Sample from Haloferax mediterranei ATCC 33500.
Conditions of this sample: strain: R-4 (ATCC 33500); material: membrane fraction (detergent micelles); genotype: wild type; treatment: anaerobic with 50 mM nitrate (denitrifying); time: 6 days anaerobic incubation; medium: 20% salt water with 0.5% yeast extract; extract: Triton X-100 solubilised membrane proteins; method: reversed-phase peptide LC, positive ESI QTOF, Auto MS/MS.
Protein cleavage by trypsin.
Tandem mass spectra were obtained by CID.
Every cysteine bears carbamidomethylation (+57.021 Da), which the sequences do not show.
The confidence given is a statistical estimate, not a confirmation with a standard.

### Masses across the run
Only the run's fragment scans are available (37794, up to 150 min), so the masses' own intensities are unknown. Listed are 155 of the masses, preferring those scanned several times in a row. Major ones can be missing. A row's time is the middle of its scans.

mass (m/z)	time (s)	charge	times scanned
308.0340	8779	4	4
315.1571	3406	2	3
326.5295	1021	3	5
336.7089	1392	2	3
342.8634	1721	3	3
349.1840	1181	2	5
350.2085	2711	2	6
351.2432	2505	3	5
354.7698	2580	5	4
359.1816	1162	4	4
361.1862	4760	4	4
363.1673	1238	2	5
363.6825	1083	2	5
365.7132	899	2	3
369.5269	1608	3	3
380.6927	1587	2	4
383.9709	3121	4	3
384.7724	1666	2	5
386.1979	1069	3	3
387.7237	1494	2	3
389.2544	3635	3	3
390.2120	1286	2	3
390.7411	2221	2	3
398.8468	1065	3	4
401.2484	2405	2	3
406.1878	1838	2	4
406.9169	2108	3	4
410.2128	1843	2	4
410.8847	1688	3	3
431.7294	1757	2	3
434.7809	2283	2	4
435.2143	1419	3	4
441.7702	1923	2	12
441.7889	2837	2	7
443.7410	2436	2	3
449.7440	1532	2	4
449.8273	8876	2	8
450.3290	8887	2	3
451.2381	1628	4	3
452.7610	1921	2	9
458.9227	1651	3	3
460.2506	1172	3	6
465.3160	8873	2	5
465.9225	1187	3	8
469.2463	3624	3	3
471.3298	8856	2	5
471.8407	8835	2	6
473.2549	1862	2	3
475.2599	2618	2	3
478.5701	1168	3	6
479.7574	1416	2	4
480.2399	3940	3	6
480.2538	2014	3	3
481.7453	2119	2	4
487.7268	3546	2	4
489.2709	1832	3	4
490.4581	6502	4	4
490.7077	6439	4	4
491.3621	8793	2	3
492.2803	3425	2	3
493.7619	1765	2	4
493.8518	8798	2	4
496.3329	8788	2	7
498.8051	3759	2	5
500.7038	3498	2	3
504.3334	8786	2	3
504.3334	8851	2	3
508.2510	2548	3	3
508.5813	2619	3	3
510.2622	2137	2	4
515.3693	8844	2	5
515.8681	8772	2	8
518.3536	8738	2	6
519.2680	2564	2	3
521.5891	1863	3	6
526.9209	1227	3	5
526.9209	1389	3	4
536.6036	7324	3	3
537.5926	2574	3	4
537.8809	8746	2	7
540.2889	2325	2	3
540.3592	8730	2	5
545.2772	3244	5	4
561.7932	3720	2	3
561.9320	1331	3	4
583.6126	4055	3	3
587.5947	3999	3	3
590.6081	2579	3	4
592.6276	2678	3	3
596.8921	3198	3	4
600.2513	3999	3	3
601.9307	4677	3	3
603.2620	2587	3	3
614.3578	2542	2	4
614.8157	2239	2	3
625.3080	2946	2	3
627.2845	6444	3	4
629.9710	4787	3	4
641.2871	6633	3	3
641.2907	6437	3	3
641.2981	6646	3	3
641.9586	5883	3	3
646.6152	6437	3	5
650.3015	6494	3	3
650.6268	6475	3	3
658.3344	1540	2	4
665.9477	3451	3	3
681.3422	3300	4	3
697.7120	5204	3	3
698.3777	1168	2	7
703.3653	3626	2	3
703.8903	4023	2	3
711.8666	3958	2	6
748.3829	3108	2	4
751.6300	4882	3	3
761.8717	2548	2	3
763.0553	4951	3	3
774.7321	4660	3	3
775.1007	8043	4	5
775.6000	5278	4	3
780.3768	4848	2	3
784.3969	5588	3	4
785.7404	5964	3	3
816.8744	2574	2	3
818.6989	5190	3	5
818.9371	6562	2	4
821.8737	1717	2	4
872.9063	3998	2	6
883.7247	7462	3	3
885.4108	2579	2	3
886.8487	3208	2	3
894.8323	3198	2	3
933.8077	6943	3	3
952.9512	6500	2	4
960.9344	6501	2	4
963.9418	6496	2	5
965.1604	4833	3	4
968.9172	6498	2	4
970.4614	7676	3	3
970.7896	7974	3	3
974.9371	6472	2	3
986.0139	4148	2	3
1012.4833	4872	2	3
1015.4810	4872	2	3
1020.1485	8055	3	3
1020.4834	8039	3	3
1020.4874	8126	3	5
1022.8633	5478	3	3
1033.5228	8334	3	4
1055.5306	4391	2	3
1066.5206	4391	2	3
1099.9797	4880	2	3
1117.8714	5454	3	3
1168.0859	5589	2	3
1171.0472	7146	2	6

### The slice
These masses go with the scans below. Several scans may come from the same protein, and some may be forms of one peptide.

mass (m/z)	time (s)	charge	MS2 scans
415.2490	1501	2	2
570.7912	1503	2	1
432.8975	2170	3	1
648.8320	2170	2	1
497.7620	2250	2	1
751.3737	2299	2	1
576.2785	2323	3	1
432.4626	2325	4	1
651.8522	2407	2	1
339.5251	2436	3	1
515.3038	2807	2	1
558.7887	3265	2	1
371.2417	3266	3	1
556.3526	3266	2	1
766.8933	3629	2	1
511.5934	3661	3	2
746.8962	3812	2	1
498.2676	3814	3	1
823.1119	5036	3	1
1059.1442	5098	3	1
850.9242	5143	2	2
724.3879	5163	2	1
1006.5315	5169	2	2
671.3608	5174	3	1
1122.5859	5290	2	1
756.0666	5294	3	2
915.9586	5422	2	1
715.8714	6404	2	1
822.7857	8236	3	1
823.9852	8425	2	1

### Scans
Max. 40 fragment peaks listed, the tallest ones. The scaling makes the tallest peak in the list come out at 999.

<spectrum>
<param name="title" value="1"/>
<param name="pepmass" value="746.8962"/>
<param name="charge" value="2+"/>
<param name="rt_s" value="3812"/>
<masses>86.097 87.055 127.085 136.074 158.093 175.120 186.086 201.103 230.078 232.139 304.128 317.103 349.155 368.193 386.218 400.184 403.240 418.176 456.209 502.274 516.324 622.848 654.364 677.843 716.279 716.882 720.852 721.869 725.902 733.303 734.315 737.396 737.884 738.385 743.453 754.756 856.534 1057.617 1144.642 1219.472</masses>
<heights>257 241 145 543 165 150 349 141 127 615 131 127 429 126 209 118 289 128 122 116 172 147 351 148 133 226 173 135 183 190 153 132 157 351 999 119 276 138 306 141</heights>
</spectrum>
Peak identities:
86.097 imm. L/I
87.055 a1
136.074 imm. Y
158.093 a2
175.120 y1
186.086 b2
232.139 y2
349.155 b3
386.218 y3-17
403.240 y3
418.176 b4-18
516.324 y4
654.364 y12^2
733.303 b7-17
737.884 p-18^2
738.385 p-17^2
743.453 y7
856.534 y8
1057.617 y10
1144.642 y11
Proposed sequence: NAYSNSLGGLIK(carb)GR, fairly high, 90%

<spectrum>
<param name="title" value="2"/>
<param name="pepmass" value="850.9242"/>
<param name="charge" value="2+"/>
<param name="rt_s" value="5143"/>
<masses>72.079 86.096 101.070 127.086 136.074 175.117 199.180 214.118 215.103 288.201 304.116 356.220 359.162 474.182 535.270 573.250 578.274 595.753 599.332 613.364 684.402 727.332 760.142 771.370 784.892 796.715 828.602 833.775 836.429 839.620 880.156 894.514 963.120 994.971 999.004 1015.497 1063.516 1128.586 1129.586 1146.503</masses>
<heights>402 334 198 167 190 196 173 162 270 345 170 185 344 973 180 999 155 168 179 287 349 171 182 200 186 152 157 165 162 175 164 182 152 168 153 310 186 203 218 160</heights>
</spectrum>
Peak identities:
72.079 imm. V
86.096 imm. L/I
175.117 y1
215.103 internal DV
288.201 y2
474.182 b4
573.250 b5
613.364 y5
684.402 y6
1015.497 y9
1128.586 y10
1129.586 y10 13C
Proposed sequence: (carb)-TDVDVLSEDAPLDLR, fairly high, 90%

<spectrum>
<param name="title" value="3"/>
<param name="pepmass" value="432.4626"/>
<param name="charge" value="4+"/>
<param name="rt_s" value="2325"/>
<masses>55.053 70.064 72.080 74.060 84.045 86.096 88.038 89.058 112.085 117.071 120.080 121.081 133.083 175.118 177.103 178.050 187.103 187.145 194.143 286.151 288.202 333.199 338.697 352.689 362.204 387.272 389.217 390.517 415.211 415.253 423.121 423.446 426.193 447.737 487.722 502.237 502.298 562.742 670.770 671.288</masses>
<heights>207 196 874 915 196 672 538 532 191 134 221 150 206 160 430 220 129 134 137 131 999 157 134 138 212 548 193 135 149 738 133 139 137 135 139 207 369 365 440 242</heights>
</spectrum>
Peak identities:
72.080 imm. V
74.060 imm. T
86.096 imm. L/I
88.038 imm. D
120.080 imm. F
175.118 y1
177.103 a2
194.143 y3^2
288.202 y2
387.272 y3
426.193 b8^2
487.722 y9-17^2
502.298 y4
562.742 b11^2
670.770 b13^2
Proposed sequence: GFTVHHGDGTDTDVLR, fairly high, 90%

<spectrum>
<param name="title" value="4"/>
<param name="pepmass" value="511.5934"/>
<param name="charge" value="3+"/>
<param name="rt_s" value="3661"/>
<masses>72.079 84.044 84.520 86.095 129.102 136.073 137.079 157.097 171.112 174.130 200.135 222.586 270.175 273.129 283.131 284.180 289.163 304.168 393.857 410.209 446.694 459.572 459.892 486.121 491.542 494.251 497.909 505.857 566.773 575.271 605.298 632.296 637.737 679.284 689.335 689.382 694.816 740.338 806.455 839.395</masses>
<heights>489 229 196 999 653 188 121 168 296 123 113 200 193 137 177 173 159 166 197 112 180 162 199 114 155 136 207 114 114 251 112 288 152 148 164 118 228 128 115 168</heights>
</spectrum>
Peak identities:
72.079 imm. V
84.044 imm. E-18
86.095 imm. L/I
129.102 a2
136.073 imm. Y
157.097 b2
171.112 internal VA
289.163 y2
410.209 internal YFV
566.773 y9-17^2
575.271 y9^2
632.296 y10^2
740.338 y6
839.395 y7
Proposed sequence: GVLNYFVANHENR, high, 99%

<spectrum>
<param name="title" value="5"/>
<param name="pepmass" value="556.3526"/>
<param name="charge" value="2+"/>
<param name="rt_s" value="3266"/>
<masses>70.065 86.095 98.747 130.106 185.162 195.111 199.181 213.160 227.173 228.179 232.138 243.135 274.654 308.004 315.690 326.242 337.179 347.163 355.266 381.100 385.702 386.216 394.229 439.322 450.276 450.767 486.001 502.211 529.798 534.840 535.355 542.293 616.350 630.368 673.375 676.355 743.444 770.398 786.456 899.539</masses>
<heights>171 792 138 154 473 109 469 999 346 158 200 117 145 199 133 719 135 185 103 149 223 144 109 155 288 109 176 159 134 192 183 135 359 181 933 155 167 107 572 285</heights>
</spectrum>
Peak identities:
86.095 imm. L/I
185.162 a2
199.181 internal LI-28
213.160 b2
227.173 internal LI
232.138 y2
326.242 b3
439.322 b4
450.276 y9^2
535.355 b6-18
616.350 y6
673.375 y7
786.456 y8
899.539 y9
Proposed sequence: VLIIGGGK(carb)VGR, fairly high, 85%

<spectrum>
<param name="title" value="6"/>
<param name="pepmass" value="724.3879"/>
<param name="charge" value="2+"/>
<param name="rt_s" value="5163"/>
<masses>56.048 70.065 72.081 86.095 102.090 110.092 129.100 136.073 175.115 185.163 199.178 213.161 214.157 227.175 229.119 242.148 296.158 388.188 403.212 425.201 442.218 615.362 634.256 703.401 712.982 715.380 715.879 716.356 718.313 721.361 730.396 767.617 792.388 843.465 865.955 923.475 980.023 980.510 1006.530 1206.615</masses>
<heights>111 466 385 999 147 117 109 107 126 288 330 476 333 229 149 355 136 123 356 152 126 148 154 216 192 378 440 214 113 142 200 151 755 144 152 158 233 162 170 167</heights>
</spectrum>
Peak identities:
70.065 imm. P
72.081 imm. V
86.095 imm. L/I
136.073 imm. Y
185.163 internal VI-28
213.161 internal VI
214.157 a2
229.119 internal LD
242.148 b2
296.158 b3-17
403.212 y3
425.201 b4-17
615.362 y5
715.380 p-18^2
715.879 p-17^2
730.396 y6
843.465 y7
1006.530 y8
1206.615 y10
Proposed sequence: QIAEYLDVIPMR, high, 99%

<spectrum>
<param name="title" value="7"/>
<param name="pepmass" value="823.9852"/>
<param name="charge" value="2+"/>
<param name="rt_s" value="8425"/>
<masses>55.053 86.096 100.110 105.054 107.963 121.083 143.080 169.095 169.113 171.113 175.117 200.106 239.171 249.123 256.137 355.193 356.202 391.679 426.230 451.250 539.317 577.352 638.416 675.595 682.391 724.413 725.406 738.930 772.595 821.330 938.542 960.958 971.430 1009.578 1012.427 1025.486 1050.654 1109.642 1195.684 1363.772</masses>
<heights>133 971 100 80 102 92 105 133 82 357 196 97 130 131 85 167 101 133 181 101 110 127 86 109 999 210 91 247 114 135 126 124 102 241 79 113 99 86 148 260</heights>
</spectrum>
Peak identities:
86.096 imm. L/I
171.113 b2
175.117 y1
539.317 b6
577.352 y5
682.391 y13^2
724.413 y6
738.930 y14^2
938.542 y8
1009.578 y9
1195.684 y11
1363.772 y13
Proposed sequence: GIIPASVATLFAIAFR, high, 99%

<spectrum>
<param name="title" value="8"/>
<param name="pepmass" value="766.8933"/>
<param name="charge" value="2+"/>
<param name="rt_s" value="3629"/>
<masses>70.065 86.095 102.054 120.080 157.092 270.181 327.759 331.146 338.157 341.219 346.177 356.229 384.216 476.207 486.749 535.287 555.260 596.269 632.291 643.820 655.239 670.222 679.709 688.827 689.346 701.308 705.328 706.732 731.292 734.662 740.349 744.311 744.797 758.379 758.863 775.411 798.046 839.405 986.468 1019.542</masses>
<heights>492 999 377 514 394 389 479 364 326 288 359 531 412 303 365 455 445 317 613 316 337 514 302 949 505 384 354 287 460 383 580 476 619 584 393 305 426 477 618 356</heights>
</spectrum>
The same neutral mass as scan 4, in a different charge state. The peaks in common include scan 4's y6, y7 and y10^2.
Peak identities:
86.095 imm. L/I
102.054 imm. E
120.080 imm. F
270.181 b3
356.229 a4
384.216 b4
555.260 y4
632.291 y10^2
688.827 y11^2
740.349 y6
758.379 p-17^2
775.411 b7-18
839.405 y7
986.468 y8
Proposed sequence: GVLNYFVANHENR, fairly high, 90%

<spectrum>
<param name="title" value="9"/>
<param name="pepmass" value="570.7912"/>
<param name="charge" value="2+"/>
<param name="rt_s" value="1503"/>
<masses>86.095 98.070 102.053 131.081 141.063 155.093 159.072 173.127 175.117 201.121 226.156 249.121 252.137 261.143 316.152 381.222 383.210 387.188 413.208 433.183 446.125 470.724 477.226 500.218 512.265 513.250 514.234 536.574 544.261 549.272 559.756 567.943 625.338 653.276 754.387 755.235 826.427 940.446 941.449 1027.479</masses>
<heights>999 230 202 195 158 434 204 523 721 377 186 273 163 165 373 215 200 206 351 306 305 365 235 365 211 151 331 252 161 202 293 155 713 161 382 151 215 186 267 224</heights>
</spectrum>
Peak identities:
86.095 imm. L/I
173.127 a2
175.117 y1
201.121 b2
316.152 b3
383.210 y3
387.188 b4
413.208 y7^2
470.724 y8^2
512.265 y4
514.234 y9^2
625.338 y5
754.387 y6
940.446 y8
1027.479 y9
Proposed sequence: LSDAELEAHR, high, 99%

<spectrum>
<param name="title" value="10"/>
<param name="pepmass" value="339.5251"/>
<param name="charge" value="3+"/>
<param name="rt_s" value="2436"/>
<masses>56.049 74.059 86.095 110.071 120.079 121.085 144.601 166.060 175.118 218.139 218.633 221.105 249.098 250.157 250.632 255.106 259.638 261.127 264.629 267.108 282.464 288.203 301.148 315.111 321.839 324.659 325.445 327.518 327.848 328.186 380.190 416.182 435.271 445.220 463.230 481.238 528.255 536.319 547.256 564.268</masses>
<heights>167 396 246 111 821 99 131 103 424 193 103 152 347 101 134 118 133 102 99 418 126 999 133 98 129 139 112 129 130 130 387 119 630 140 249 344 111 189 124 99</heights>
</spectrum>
Peak identities:
74.059 imm. T
86.095 imm. L/I
110.071 imm. H
120.079 imm. F
175.118 y1
218.139 y3^2
249.098 b2-18
267.108 b2
288.203 y2
380.190 b3
435.271 y3
463.230 b4-18
481.238 b4
536.319 y4
Proposed sequence: EHITTFIR, high, 99%

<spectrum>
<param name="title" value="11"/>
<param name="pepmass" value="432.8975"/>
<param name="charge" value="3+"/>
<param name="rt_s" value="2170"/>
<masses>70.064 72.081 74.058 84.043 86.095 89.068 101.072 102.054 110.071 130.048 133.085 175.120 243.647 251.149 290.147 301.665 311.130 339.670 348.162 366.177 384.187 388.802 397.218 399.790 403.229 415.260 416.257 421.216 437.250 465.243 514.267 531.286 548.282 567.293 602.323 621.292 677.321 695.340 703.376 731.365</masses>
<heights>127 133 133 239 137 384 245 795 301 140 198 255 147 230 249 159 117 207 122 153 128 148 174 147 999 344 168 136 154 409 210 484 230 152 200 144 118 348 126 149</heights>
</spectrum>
Peak identities:
72.081 imm. V
84.043 imm. E-18
86.095 imm. L/I
101.072 imm. Q
102.054 imm. E
110.071 imm. H
175.120 y1
251.149 b2
290.147 y2
301.665 y5^2
348.162 b3-18
366.177 b3
403.229 y3
437.250 a4
465.243 b4
514.267 y4-17
531.286 y4
548.282 b5-18
602.323 y5
677.321 b6-18
695.340 b6
731.365 y6
Proposed sequence: HLDVTEAQIDR, fairly high, 90%

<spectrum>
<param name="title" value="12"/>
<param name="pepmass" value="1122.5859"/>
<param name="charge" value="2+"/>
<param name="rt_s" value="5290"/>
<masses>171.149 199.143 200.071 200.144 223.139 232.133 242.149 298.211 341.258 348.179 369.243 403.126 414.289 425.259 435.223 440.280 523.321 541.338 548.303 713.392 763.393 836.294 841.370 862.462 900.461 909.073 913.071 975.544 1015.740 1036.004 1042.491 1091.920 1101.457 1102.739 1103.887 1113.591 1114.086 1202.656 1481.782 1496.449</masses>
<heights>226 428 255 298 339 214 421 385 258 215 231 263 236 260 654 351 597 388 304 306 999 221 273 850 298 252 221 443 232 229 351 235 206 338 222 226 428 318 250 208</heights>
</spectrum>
Peak identities:
171.149 a2
199.143 b2
242.149 internal QL
298.211 b3
369.243 b4
435.223 y4
440.280 b5
523.321 b6-18
541.338 b6
548.303 y5
713.392 b8
763.393 y7
862.462 y8
975.544 y9
1042.491 b11
1113.591 p-18^2
1114.086 p-17^2
1202.656 y11
1481.782 b15
Proposed sequence: VVVAATGDDDVNLLVSQLSNSK, high, 99%

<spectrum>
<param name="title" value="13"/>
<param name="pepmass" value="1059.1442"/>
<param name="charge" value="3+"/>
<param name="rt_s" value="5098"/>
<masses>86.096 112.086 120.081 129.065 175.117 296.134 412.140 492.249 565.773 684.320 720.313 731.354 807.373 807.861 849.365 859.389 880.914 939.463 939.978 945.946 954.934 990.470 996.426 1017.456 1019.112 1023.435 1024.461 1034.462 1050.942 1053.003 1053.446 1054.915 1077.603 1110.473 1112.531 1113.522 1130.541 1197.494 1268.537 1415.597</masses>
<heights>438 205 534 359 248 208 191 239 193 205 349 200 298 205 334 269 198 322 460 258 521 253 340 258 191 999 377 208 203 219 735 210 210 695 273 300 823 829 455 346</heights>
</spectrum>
Peak identities:
86.096 imm. L/I
112.086 imm. R-17
120.081 imm. F
129.065 internal GA
175.117 y1
296.134 b3
565.773 b11^2
720.313 y6
807.373 b16^2
849.365 y7
859.389 b8
880.914 b17^2
996.426 y8
1017.456 b10
1023.435 y19^2
1024.461 b20-18^2
1053.446 y9
1110.473 y10
1112.531 b11-18
1130.541 b11
1197.494 y11
1268.537 y12
1415.597 y13
Proposed sequence: GHTVTAYEGTLPEGAEFFASGGFEDEETAR, fairly high, 90%

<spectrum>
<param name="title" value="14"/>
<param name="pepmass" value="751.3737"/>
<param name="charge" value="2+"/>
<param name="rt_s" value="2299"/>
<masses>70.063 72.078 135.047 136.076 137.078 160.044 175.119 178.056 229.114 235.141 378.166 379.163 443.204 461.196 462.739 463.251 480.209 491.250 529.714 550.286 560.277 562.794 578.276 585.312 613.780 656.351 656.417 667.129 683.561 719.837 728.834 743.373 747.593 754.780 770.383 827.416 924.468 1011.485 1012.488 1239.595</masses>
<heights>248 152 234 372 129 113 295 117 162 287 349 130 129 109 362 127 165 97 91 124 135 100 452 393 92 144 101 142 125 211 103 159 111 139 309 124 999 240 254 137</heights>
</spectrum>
Peak identities:
70.063 imm. P
72.078 imm. V
136.076 imm. Y
175.119 y1
235.141 a2
378.166 b3
462.739 y9^2
463.251 a4
491.250 b4
550.286 a5
560.277 b5-18
562.794 y11^2
578.276 b5
585.312 y5
656.351 y6
770.383 y7
827.416 y8
924.468 y9
1011.485 y10
1012.488 y10 13C
1239.595 y12
Proposed sequence: YVDLSPGNAPQNAR, high, 99%

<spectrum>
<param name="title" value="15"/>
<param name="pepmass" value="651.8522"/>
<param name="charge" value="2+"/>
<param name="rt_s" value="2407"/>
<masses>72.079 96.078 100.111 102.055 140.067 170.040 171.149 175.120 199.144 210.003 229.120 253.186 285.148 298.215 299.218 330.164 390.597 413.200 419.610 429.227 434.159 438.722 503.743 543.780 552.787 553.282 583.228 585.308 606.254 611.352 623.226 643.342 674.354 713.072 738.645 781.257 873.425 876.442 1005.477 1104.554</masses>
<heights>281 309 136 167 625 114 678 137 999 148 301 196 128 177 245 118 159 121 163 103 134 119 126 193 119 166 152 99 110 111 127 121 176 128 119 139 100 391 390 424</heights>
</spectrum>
Peak identities:
72.079 imm. V
102.055 imm. E
171.149 a2
175.120 y1
199.144 b2
229.120 internal VE
298.215 b3
438.722 y8^2
543.780 y10-18^2
552.787 y10^2
611.352 b6-18
643.342 p-17^2
674.354 y6
873.425 b8
876.442 y8
1005.477 y9
1104.554 y10
Proposed sequence: VVVETTDEAALR, high, 99%

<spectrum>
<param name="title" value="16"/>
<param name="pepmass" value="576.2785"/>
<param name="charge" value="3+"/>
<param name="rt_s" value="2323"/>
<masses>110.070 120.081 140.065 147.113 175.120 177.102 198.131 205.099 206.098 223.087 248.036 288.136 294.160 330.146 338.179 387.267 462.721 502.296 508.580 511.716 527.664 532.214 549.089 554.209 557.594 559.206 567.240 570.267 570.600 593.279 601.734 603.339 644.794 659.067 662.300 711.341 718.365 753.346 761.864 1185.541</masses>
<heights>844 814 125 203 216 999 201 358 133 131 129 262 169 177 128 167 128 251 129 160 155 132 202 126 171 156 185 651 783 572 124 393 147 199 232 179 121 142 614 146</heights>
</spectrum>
Same neutral mass as scan 3, in a different charge state and at about the same time. Shared peaks include scan 3's y1, y3 and y4.
Peak identities:
110.070 imm. H
120.081 imm. F
175.120 y1
177.102 a2
205.099 b2
288.136 b3-18
338.179 internal TVH
387.267 y3
502.296 y4
570.267 p-18^3
570.600 p-17^3
593.279 y11^2
603.339 y5
711.341 y13^2
718.365 y6
753.346 y14-17^2
761.864 y14^2
1185.541 y11
Proposed sequence: GFTVHHGDGTDTDVLR, high, 99%

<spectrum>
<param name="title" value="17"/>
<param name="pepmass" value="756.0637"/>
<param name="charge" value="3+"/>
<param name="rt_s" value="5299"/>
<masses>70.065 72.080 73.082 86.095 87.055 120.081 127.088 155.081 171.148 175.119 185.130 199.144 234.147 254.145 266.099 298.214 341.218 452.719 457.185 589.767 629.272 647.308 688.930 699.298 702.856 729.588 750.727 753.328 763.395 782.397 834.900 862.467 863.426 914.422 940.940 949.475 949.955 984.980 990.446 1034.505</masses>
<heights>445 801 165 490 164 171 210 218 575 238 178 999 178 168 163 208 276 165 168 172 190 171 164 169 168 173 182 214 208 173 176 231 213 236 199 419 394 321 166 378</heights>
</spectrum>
Peak identities:
72.080 imm. V
73.082 imm. V 13C
86.095 imm. L/I
87.055 imm. N
171.148 a2
199.144 b2
234.147 y2
298.214 b3
341.218 internal NLL
763.395 y7
834.900 y15^2
862.467 y8
863.426 y16^2
940.940 y18-17^2
949.475 y18^2
984.980 y19^2
1034.505 y20^2
Proposed sequence: VVVAATGDDDVNLLVSQLSNSK with a sodium ion in place of a proton (+21.982 Da); the site is not settled, low, 40%

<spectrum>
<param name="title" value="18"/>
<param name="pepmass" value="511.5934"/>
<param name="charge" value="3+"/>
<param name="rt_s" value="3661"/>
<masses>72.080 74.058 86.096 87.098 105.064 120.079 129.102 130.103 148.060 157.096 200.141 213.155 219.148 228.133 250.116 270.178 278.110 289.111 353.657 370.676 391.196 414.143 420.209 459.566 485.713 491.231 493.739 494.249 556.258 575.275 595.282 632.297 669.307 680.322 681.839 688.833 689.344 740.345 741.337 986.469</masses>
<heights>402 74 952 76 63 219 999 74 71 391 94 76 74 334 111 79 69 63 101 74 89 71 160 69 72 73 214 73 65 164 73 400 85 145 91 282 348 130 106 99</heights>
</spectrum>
Same precursor as scan 4 and at about the same time. The peaks in common include scan 4's b2, y6, y9^2 and y10^2.
Peak identities:
72.080 imm. V
86.096 imm. L/I
120.079 imm. F
129.102 a2
157.096 b2
200.141 internal LN-28
228.133 internal LN
270.178 b3
370.676 y6^2
391.196 internal LNY
420.209 y7^2
493.739 y8^2
575.275 y9^2
632.297 y10^2
669.307 y5
680.322 y11-17^2
688.833 y11^2
740.345 y6
986.469 y8
Proposed sequence: GVLNYFVANHENR, high, 99%

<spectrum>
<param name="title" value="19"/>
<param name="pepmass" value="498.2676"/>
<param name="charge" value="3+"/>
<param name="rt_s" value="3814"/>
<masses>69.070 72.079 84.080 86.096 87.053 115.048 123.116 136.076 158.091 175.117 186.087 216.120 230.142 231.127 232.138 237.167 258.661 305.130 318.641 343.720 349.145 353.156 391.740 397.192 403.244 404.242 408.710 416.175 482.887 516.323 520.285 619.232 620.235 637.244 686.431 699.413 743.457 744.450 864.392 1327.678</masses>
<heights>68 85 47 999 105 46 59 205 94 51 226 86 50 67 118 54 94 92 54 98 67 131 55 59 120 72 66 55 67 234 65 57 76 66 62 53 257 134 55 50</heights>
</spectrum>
Same neutral mass as scan 1, at another charge and at about the same time. Shared peaks include that scan's b2, b3, y1, y2, y3, y4 and y7.
Peak identities:
86.096 imm. L/I
136.076 imm. Y
158.091 a2
175.117 y1
186.087 b2
232.138 y2
343.720 y6^2
349.145 b3
403.244 y3
516.323 y4
620.235 b6-17
686.431 y6
743.457 y7
864.392 b9
Proposed sequence: NAYSNSLGGLIK(carb)GR, fairly high, 90%

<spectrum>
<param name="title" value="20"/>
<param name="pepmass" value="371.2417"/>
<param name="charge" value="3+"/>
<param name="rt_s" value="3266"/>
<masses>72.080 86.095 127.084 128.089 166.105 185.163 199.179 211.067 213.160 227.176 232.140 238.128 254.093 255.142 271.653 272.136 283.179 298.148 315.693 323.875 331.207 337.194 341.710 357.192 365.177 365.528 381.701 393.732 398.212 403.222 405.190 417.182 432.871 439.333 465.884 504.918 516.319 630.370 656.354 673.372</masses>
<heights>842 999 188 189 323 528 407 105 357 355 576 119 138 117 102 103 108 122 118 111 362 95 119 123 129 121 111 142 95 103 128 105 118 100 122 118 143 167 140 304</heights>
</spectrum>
Same neutral mass as scan 5, at another charge and at about the same time. Shared peaks include scan 5's b2, b4, y2 and y7.
Peak identities:
72.080 imm. V
86.095 imm. L/I
166.105 y3^2
185.163 a2
199.179 internal LI-28
213.160 b2
227.176 internal LI
232.140 y2
271.653 y5-17^2
331.207 y3
337.194 y7^2
393.732 y8^2
439.333 b4
656.354 y7-17
673.372 y7
Proposed sequence: VLIIGGGK(carb)VGR, medium, 65%

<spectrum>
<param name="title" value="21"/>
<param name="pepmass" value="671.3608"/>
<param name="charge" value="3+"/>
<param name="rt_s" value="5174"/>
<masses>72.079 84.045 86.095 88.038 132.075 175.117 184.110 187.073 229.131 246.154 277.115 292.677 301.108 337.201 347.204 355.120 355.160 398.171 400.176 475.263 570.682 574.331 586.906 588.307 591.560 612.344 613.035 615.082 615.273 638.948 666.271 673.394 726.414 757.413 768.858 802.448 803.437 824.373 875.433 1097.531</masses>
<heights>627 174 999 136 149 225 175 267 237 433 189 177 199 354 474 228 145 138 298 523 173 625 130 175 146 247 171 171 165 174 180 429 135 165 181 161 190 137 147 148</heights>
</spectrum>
Peak identities:
72.079 imm. V
84.045 imm. E-18
86.095 imm. L/I
88.038 imm. D
175.117 y1
187.073 b2
229.131 y2-17
246.154 y2
337.201 y6^2
347.204 y3
400.176 b4
475.263 y4
574.331 y5
612.344 b6
673.394 y6
757.413 y13^2
802.448 y7
1097.531 b10
Proposed sequence: GENVVLIEQDLEVVQTAR, high, 99%

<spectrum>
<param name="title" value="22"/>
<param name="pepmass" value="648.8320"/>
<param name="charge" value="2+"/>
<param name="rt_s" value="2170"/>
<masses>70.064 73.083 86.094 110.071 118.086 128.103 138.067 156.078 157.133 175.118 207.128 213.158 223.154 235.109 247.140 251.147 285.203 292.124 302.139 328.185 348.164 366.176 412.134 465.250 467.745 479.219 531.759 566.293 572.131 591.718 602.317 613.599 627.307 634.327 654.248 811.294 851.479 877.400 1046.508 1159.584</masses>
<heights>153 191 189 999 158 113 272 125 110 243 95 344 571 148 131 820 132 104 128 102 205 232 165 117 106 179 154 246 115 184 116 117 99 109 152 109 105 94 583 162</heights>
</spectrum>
The same neutral mass as scan 11, in a different charge state and at about the same time. The peaks in common include that scan's b2, b3, b4, y1 and y5.
Peak identities:
86.094 imm. L/I
110.071 imm. H
175.118 y1
223.154 a2
251.147 b2
328.185 internal LDV
348.164 b3-18
366.176 b3
465.250 b4
566.293 b5
602.317 y5
877.400 b8-17
1046.508 y9
1159.584 y10
Proposed sequence: HLDVTEAQIDR, high, 99%

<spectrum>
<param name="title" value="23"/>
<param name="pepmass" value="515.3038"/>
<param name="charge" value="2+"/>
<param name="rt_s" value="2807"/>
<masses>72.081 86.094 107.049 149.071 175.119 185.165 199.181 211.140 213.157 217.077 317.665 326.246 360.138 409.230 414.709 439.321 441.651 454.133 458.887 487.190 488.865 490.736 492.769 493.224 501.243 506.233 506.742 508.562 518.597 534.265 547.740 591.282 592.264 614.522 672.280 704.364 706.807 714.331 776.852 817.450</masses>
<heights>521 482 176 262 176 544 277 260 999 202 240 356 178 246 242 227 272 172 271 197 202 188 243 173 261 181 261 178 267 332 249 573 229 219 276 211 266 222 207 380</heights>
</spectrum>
Peak identities:
72.081 imm. V
86.094 imm. L/I
175.119 y1
185.165 a2
213.157 b2
326.246 b3
409.230 y8^2
439.321 b4
534.265 y5
591.282 y6
704.364 y7
817.450 y8
Proposed sequence: LVLIGNSTGR, high, 99%

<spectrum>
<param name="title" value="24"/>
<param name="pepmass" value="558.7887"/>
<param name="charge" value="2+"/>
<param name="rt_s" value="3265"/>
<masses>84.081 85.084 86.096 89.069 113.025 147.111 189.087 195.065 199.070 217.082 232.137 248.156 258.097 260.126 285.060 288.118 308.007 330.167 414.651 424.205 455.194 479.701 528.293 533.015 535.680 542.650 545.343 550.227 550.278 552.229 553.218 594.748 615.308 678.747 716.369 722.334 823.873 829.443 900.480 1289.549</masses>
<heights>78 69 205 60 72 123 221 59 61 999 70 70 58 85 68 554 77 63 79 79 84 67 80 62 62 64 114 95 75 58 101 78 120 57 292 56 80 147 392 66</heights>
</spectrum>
Peak identities:
84.081 imm. K-17
86.096 imm. L/I
147.111 y1
189.087 a2
199.070 b2-18
217.082 b2
248.156 y2
260.126 a3
288.118 b3
615.308 y5
716.369 y6
722.334 b7
829.443 y7
900.480 y8
Proposed sequence: SEALTGYFTK, fairly high, 90%

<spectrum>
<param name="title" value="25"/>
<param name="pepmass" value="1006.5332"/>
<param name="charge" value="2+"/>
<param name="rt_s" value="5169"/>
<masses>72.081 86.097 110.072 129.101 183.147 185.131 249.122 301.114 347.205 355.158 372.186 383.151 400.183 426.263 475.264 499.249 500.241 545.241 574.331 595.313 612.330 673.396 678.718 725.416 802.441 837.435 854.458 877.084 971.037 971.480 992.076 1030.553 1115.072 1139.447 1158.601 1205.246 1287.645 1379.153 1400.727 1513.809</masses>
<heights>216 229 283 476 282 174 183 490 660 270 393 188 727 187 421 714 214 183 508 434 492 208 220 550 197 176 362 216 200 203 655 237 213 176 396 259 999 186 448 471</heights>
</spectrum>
Same neutral mass as scan 21, at another charge and at about the same time. Shared peaks include that scan's b4, b6, y3, y4, y5, y6 and y7.
Peak identities:
72.081 imm. V
86.097 imm. L/I
301.114 b3
347.205 y3
372.186 a4
383.151 b4-17
400.183 b4
475.264 y4
499.249 b5
574.331 y5
595.313 b6-17
612.330 b6
673.396 y6
725.416 b7
802.441 y7
837.435 b8-17
854.458 b8
1030.553 y9
1158.601 y10
1287.645 y11
1400.727 y12
1513.809 y13
Proposed sequence: GENVVLIEQDLEVVQTAR, high, 99%

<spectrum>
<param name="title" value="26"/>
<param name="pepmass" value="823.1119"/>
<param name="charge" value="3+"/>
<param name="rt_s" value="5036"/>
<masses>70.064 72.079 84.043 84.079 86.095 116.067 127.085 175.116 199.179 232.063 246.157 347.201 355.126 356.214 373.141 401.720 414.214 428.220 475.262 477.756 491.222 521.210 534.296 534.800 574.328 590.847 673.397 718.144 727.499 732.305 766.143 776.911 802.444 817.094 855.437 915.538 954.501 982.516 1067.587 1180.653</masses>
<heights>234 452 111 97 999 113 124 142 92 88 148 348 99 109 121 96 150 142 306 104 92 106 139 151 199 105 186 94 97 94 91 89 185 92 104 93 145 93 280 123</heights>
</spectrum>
Compared with scan 21, this peptide measures about 455.25 Da heavier. Recurring here: scan 21's y1, y2, y3, y4, y5, y6 and y7. Shifted by that mass: that scan's b4 to 855.437 (b8 here), b6 to 1067.587 (b10 here).
Peak identities:
72.079 imm. V
86.095 imm. L/I
175.116 y1
246.157 y2
347.201 y3
401.720 y7^2
428.220 b8^2
475.262 y4
477.756 b9^2
534.296 b10^2
534.800 b10^2 13C
574.328 y5
590.847 b11^2
673.397 y6
776.911 b14^2
802.444 y7
817.094 p-18^3
855.437 b8
915.538 y8
954.501 b9
1067.587 b10
1180.653 b11
Proposed sequence: LADRGENVVLIEQDLEVVQTAR, high, 99%

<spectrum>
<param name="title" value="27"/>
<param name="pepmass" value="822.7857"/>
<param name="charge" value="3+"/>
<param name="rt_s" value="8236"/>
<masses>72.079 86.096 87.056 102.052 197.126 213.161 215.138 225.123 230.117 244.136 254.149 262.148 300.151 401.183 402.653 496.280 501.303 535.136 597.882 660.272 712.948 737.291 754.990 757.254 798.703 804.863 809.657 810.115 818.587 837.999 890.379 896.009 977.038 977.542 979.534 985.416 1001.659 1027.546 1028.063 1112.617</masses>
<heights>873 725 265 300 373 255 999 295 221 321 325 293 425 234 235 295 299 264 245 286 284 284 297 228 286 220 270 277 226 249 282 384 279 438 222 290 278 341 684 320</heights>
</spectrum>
Peak identities:
72.079 imm. V
86.096 imm. L/I
215.138 a2
225.123 b2-18
300.151 b3
496.280 b5-18
501.303 y5
837.999 y16^2
977.038 y18^2
977.542 y18^2 13C
1027.546 y19^2
1112.617 y21^2
Proposed sequence: ELGLTYDVLDAILALHIDGPLSK, fairly high, 90%

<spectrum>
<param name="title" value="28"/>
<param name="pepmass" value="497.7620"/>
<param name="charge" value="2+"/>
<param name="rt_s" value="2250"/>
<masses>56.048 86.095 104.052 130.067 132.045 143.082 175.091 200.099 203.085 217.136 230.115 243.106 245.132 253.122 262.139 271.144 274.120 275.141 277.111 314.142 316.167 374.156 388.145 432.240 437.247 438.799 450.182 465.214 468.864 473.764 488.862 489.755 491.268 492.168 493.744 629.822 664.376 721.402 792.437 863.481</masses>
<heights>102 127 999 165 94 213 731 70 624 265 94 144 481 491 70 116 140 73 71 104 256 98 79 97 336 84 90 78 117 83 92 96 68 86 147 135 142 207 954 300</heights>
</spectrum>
Peak identities:
86.095 imm. L/I
104.052 imm. M
143.082 internal AA
175.091 a2
203.085 b2
274.120 b3
432.240 y8^2
437.247 y3
664.376 y5
721.402 y6
792.437 y7
863.481 y8
Proposed sequence: MAAGNIYVR, high, 99%

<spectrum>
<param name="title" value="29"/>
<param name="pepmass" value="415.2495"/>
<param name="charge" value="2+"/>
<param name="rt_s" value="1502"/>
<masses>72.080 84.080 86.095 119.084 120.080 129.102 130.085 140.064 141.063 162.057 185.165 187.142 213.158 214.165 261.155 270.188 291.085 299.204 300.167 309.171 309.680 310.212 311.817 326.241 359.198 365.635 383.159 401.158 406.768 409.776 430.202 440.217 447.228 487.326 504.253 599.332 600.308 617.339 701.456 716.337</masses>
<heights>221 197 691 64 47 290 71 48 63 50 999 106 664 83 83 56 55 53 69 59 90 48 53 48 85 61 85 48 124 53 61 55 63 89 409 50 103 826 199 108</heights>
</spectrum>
Peak identities:
72.080 imm. V
86.095 imm. L/I
185.165 a2
213.158 b2
300.167 y6-18^2
309.171 y6^2
326.241 b3
430.202 y4-17
447.228 y4
504.253 y5
599.332 y6-18
600.308 y6-17
617.339 y6
Proposed sequence: IVLGTGNR, fairly high, 90%

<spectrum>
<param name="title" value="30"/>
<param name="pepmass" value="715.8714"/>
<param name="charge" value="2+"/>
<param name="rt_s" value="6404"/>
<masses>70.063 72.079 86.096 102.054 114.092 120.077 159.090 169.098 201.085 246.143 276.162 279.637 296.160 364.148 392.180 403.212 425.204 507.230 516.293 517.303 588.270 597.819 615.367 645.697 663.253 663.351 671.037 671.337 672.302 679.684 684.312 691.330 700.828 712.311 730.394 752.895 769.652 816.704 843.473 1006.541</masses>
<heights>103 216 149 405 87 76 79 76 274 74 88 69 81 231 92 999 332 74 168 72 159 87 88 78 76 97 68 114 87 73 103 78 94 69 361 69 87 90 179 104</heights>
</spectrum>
Relative to scan 6, the neutral mass is about 17.03 Da lighter. The peaks in common include that scan's y3, y5, y6, y7 and y8.
Peak identities:
70.063 imm. P
72.079 imm. V
86.096 imm. L/I
102.054 imm. E
201.085 internal AE
296.160 b3
364.148 internal AEY
392.180 internal YLD
403.212 y3
425.204 b4
516.293 y4
588.270 b5
615.367 y5
730.394 y6
843.473 y7
1006.541 y8
Proposed sequence: (pyro)-QIAEYLDVIPMR, high, 99%

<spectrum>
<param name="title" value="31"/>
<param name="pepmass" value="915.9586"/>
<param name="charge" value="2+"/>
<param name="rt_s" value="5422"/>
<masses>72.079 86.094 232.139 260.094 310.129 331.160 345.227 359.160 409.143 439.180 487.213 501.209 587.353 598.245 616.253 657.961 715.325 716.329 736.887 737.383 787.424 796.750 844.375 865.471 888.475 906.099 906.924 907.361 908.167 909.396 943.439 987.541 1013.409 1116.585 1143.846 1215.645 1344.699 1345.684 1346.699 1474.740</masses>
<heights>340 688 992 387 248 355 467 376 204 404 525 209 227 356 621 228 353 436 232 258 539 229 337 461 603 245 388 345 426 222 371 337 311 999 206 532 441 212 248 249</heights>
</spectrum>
Peak identities:
72.079 imm. V
86.094 imm. L/I
232.139 y2
331.160 a4
345.227 y3
359.160 b4
487.213 b5
587.353 y5
598.245 b6-18
616.253 b6
715.325 b7
736.887 y13^2
737.383 y13^2 13C
787.424 y7
844.375 b8
888.475 y8
943.439 b9
987.541 y9
1116.585 y10
1215.645 y11
1344.699 y12
Proposed sequence: SGDVQEVEVTAEELIGR, high, 99%

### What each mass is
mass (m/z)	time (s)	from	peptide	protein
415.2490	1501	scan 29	IVLGTGNR	nadE
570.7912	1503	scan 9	LSDAELEAHR	nadE
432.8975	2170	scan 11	HLDVTEAQIDR	nadE
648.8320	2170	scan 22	HLDVTEAQIDR	nadE
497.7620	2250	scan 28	MAAGNIYVR	nadE
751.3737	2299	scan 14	YVDLSPGNAPQNAR	kefC
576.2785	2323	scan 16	GFTVHHGDGTDTDVLR	kefC
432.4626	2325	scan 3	GFTVHHGDGTDTDVLR	kefC
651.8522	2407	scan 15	VVVETTDEAALR	purL
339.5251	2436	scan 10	EHITTFIR	nadE
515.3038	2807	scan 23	LVLIGNSTGR	purL
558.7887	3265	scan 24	SEALTGYFTK	nadE
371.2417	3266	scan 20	VLIIGGGK(carb)VGR (uncertain)	kefC, if the peptide is right
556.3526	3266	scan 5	VLIIGGGK(carb)VGR	kefC
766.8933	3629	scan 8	GVLNYFVANHENR	nadE
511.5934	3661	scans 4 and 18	GVLNYFVANHENR	nadE
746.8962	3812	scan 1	NAYSNSLGGLIK(carb)GR	hcpH
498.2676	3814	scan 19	NAYSNSLGGLIK(carb)GR	hcpH
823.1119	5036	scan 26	LADRGENVVLIEQDLEVVQTAR	kefC
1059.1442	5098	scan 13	GHTVTAYEGTLPEGAEFFASGGFEDEETAR	hcpH
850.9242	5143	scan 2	(carb)-TDVDVLSEDAPLDLR	nadE
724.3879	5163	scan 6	QIAEYLDVIPMR	kefC
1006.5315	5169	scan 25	GENVVLIEQDLEVVQTAR	kefC
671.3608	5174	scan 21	GENVVLIEQDLEVVQTAR	kefC
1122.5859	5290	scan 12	VVVAATGDDDVNLLVSQLSNSK	kefC
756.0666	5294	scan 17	VVVAATGDDDVNLLVSQLSNSK with a sodium ion in place of a proton (+21.982 Da) (unlocalised) (only a guess)	kefC, if the peptide is right
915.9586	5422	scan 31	SGDVQEVEVTAEELIGR	kefC
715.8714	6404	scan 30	(pyro)-QIAEYLDVIPMR	kefC
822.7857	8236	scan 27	ELGLTYDVLDAILALHIDGPLSK	nadE
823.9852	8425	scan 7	GIIPASVATLFAIAFR	kefC

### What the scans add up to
- Scans 1, 13 and 19: 2 peptides of Halocyanin (hcpH, I3R3R2). These scans cover residues 72-115 of its 148 residues.
- Scans 2, 4, 8, 9, 10, 11, 18, 22, 24, 27, 28 and 29: 9 peptides of NH(3)-dependent NAD(+) synthetase (nadE, I3R5Z8). These scans cover residues 2-34, 124-132, 135-165, 215-237 and 243-253 of its 276 residues.
- Scans 3, 5, 6, 7, 12, 14, 16, 21, 25, 26, 30 and 31: 9 peptides of NAD-dependent epimerase/dehydratase family protein (kefC, I3R641). These scans cover residues 215-228, 347-362, 408-430, 436-457, 460-475, 484-505 and 561-577 of its 635 residues. Scans 17 and 20 may belong here too.
- Scans 15 and 23: 2 peptides of Phosphoribosylformylglycinamidine synthase subunit PurL (purL, I3R3F2). These scans cover residues 191-200 and 643-654 of its 702 residues.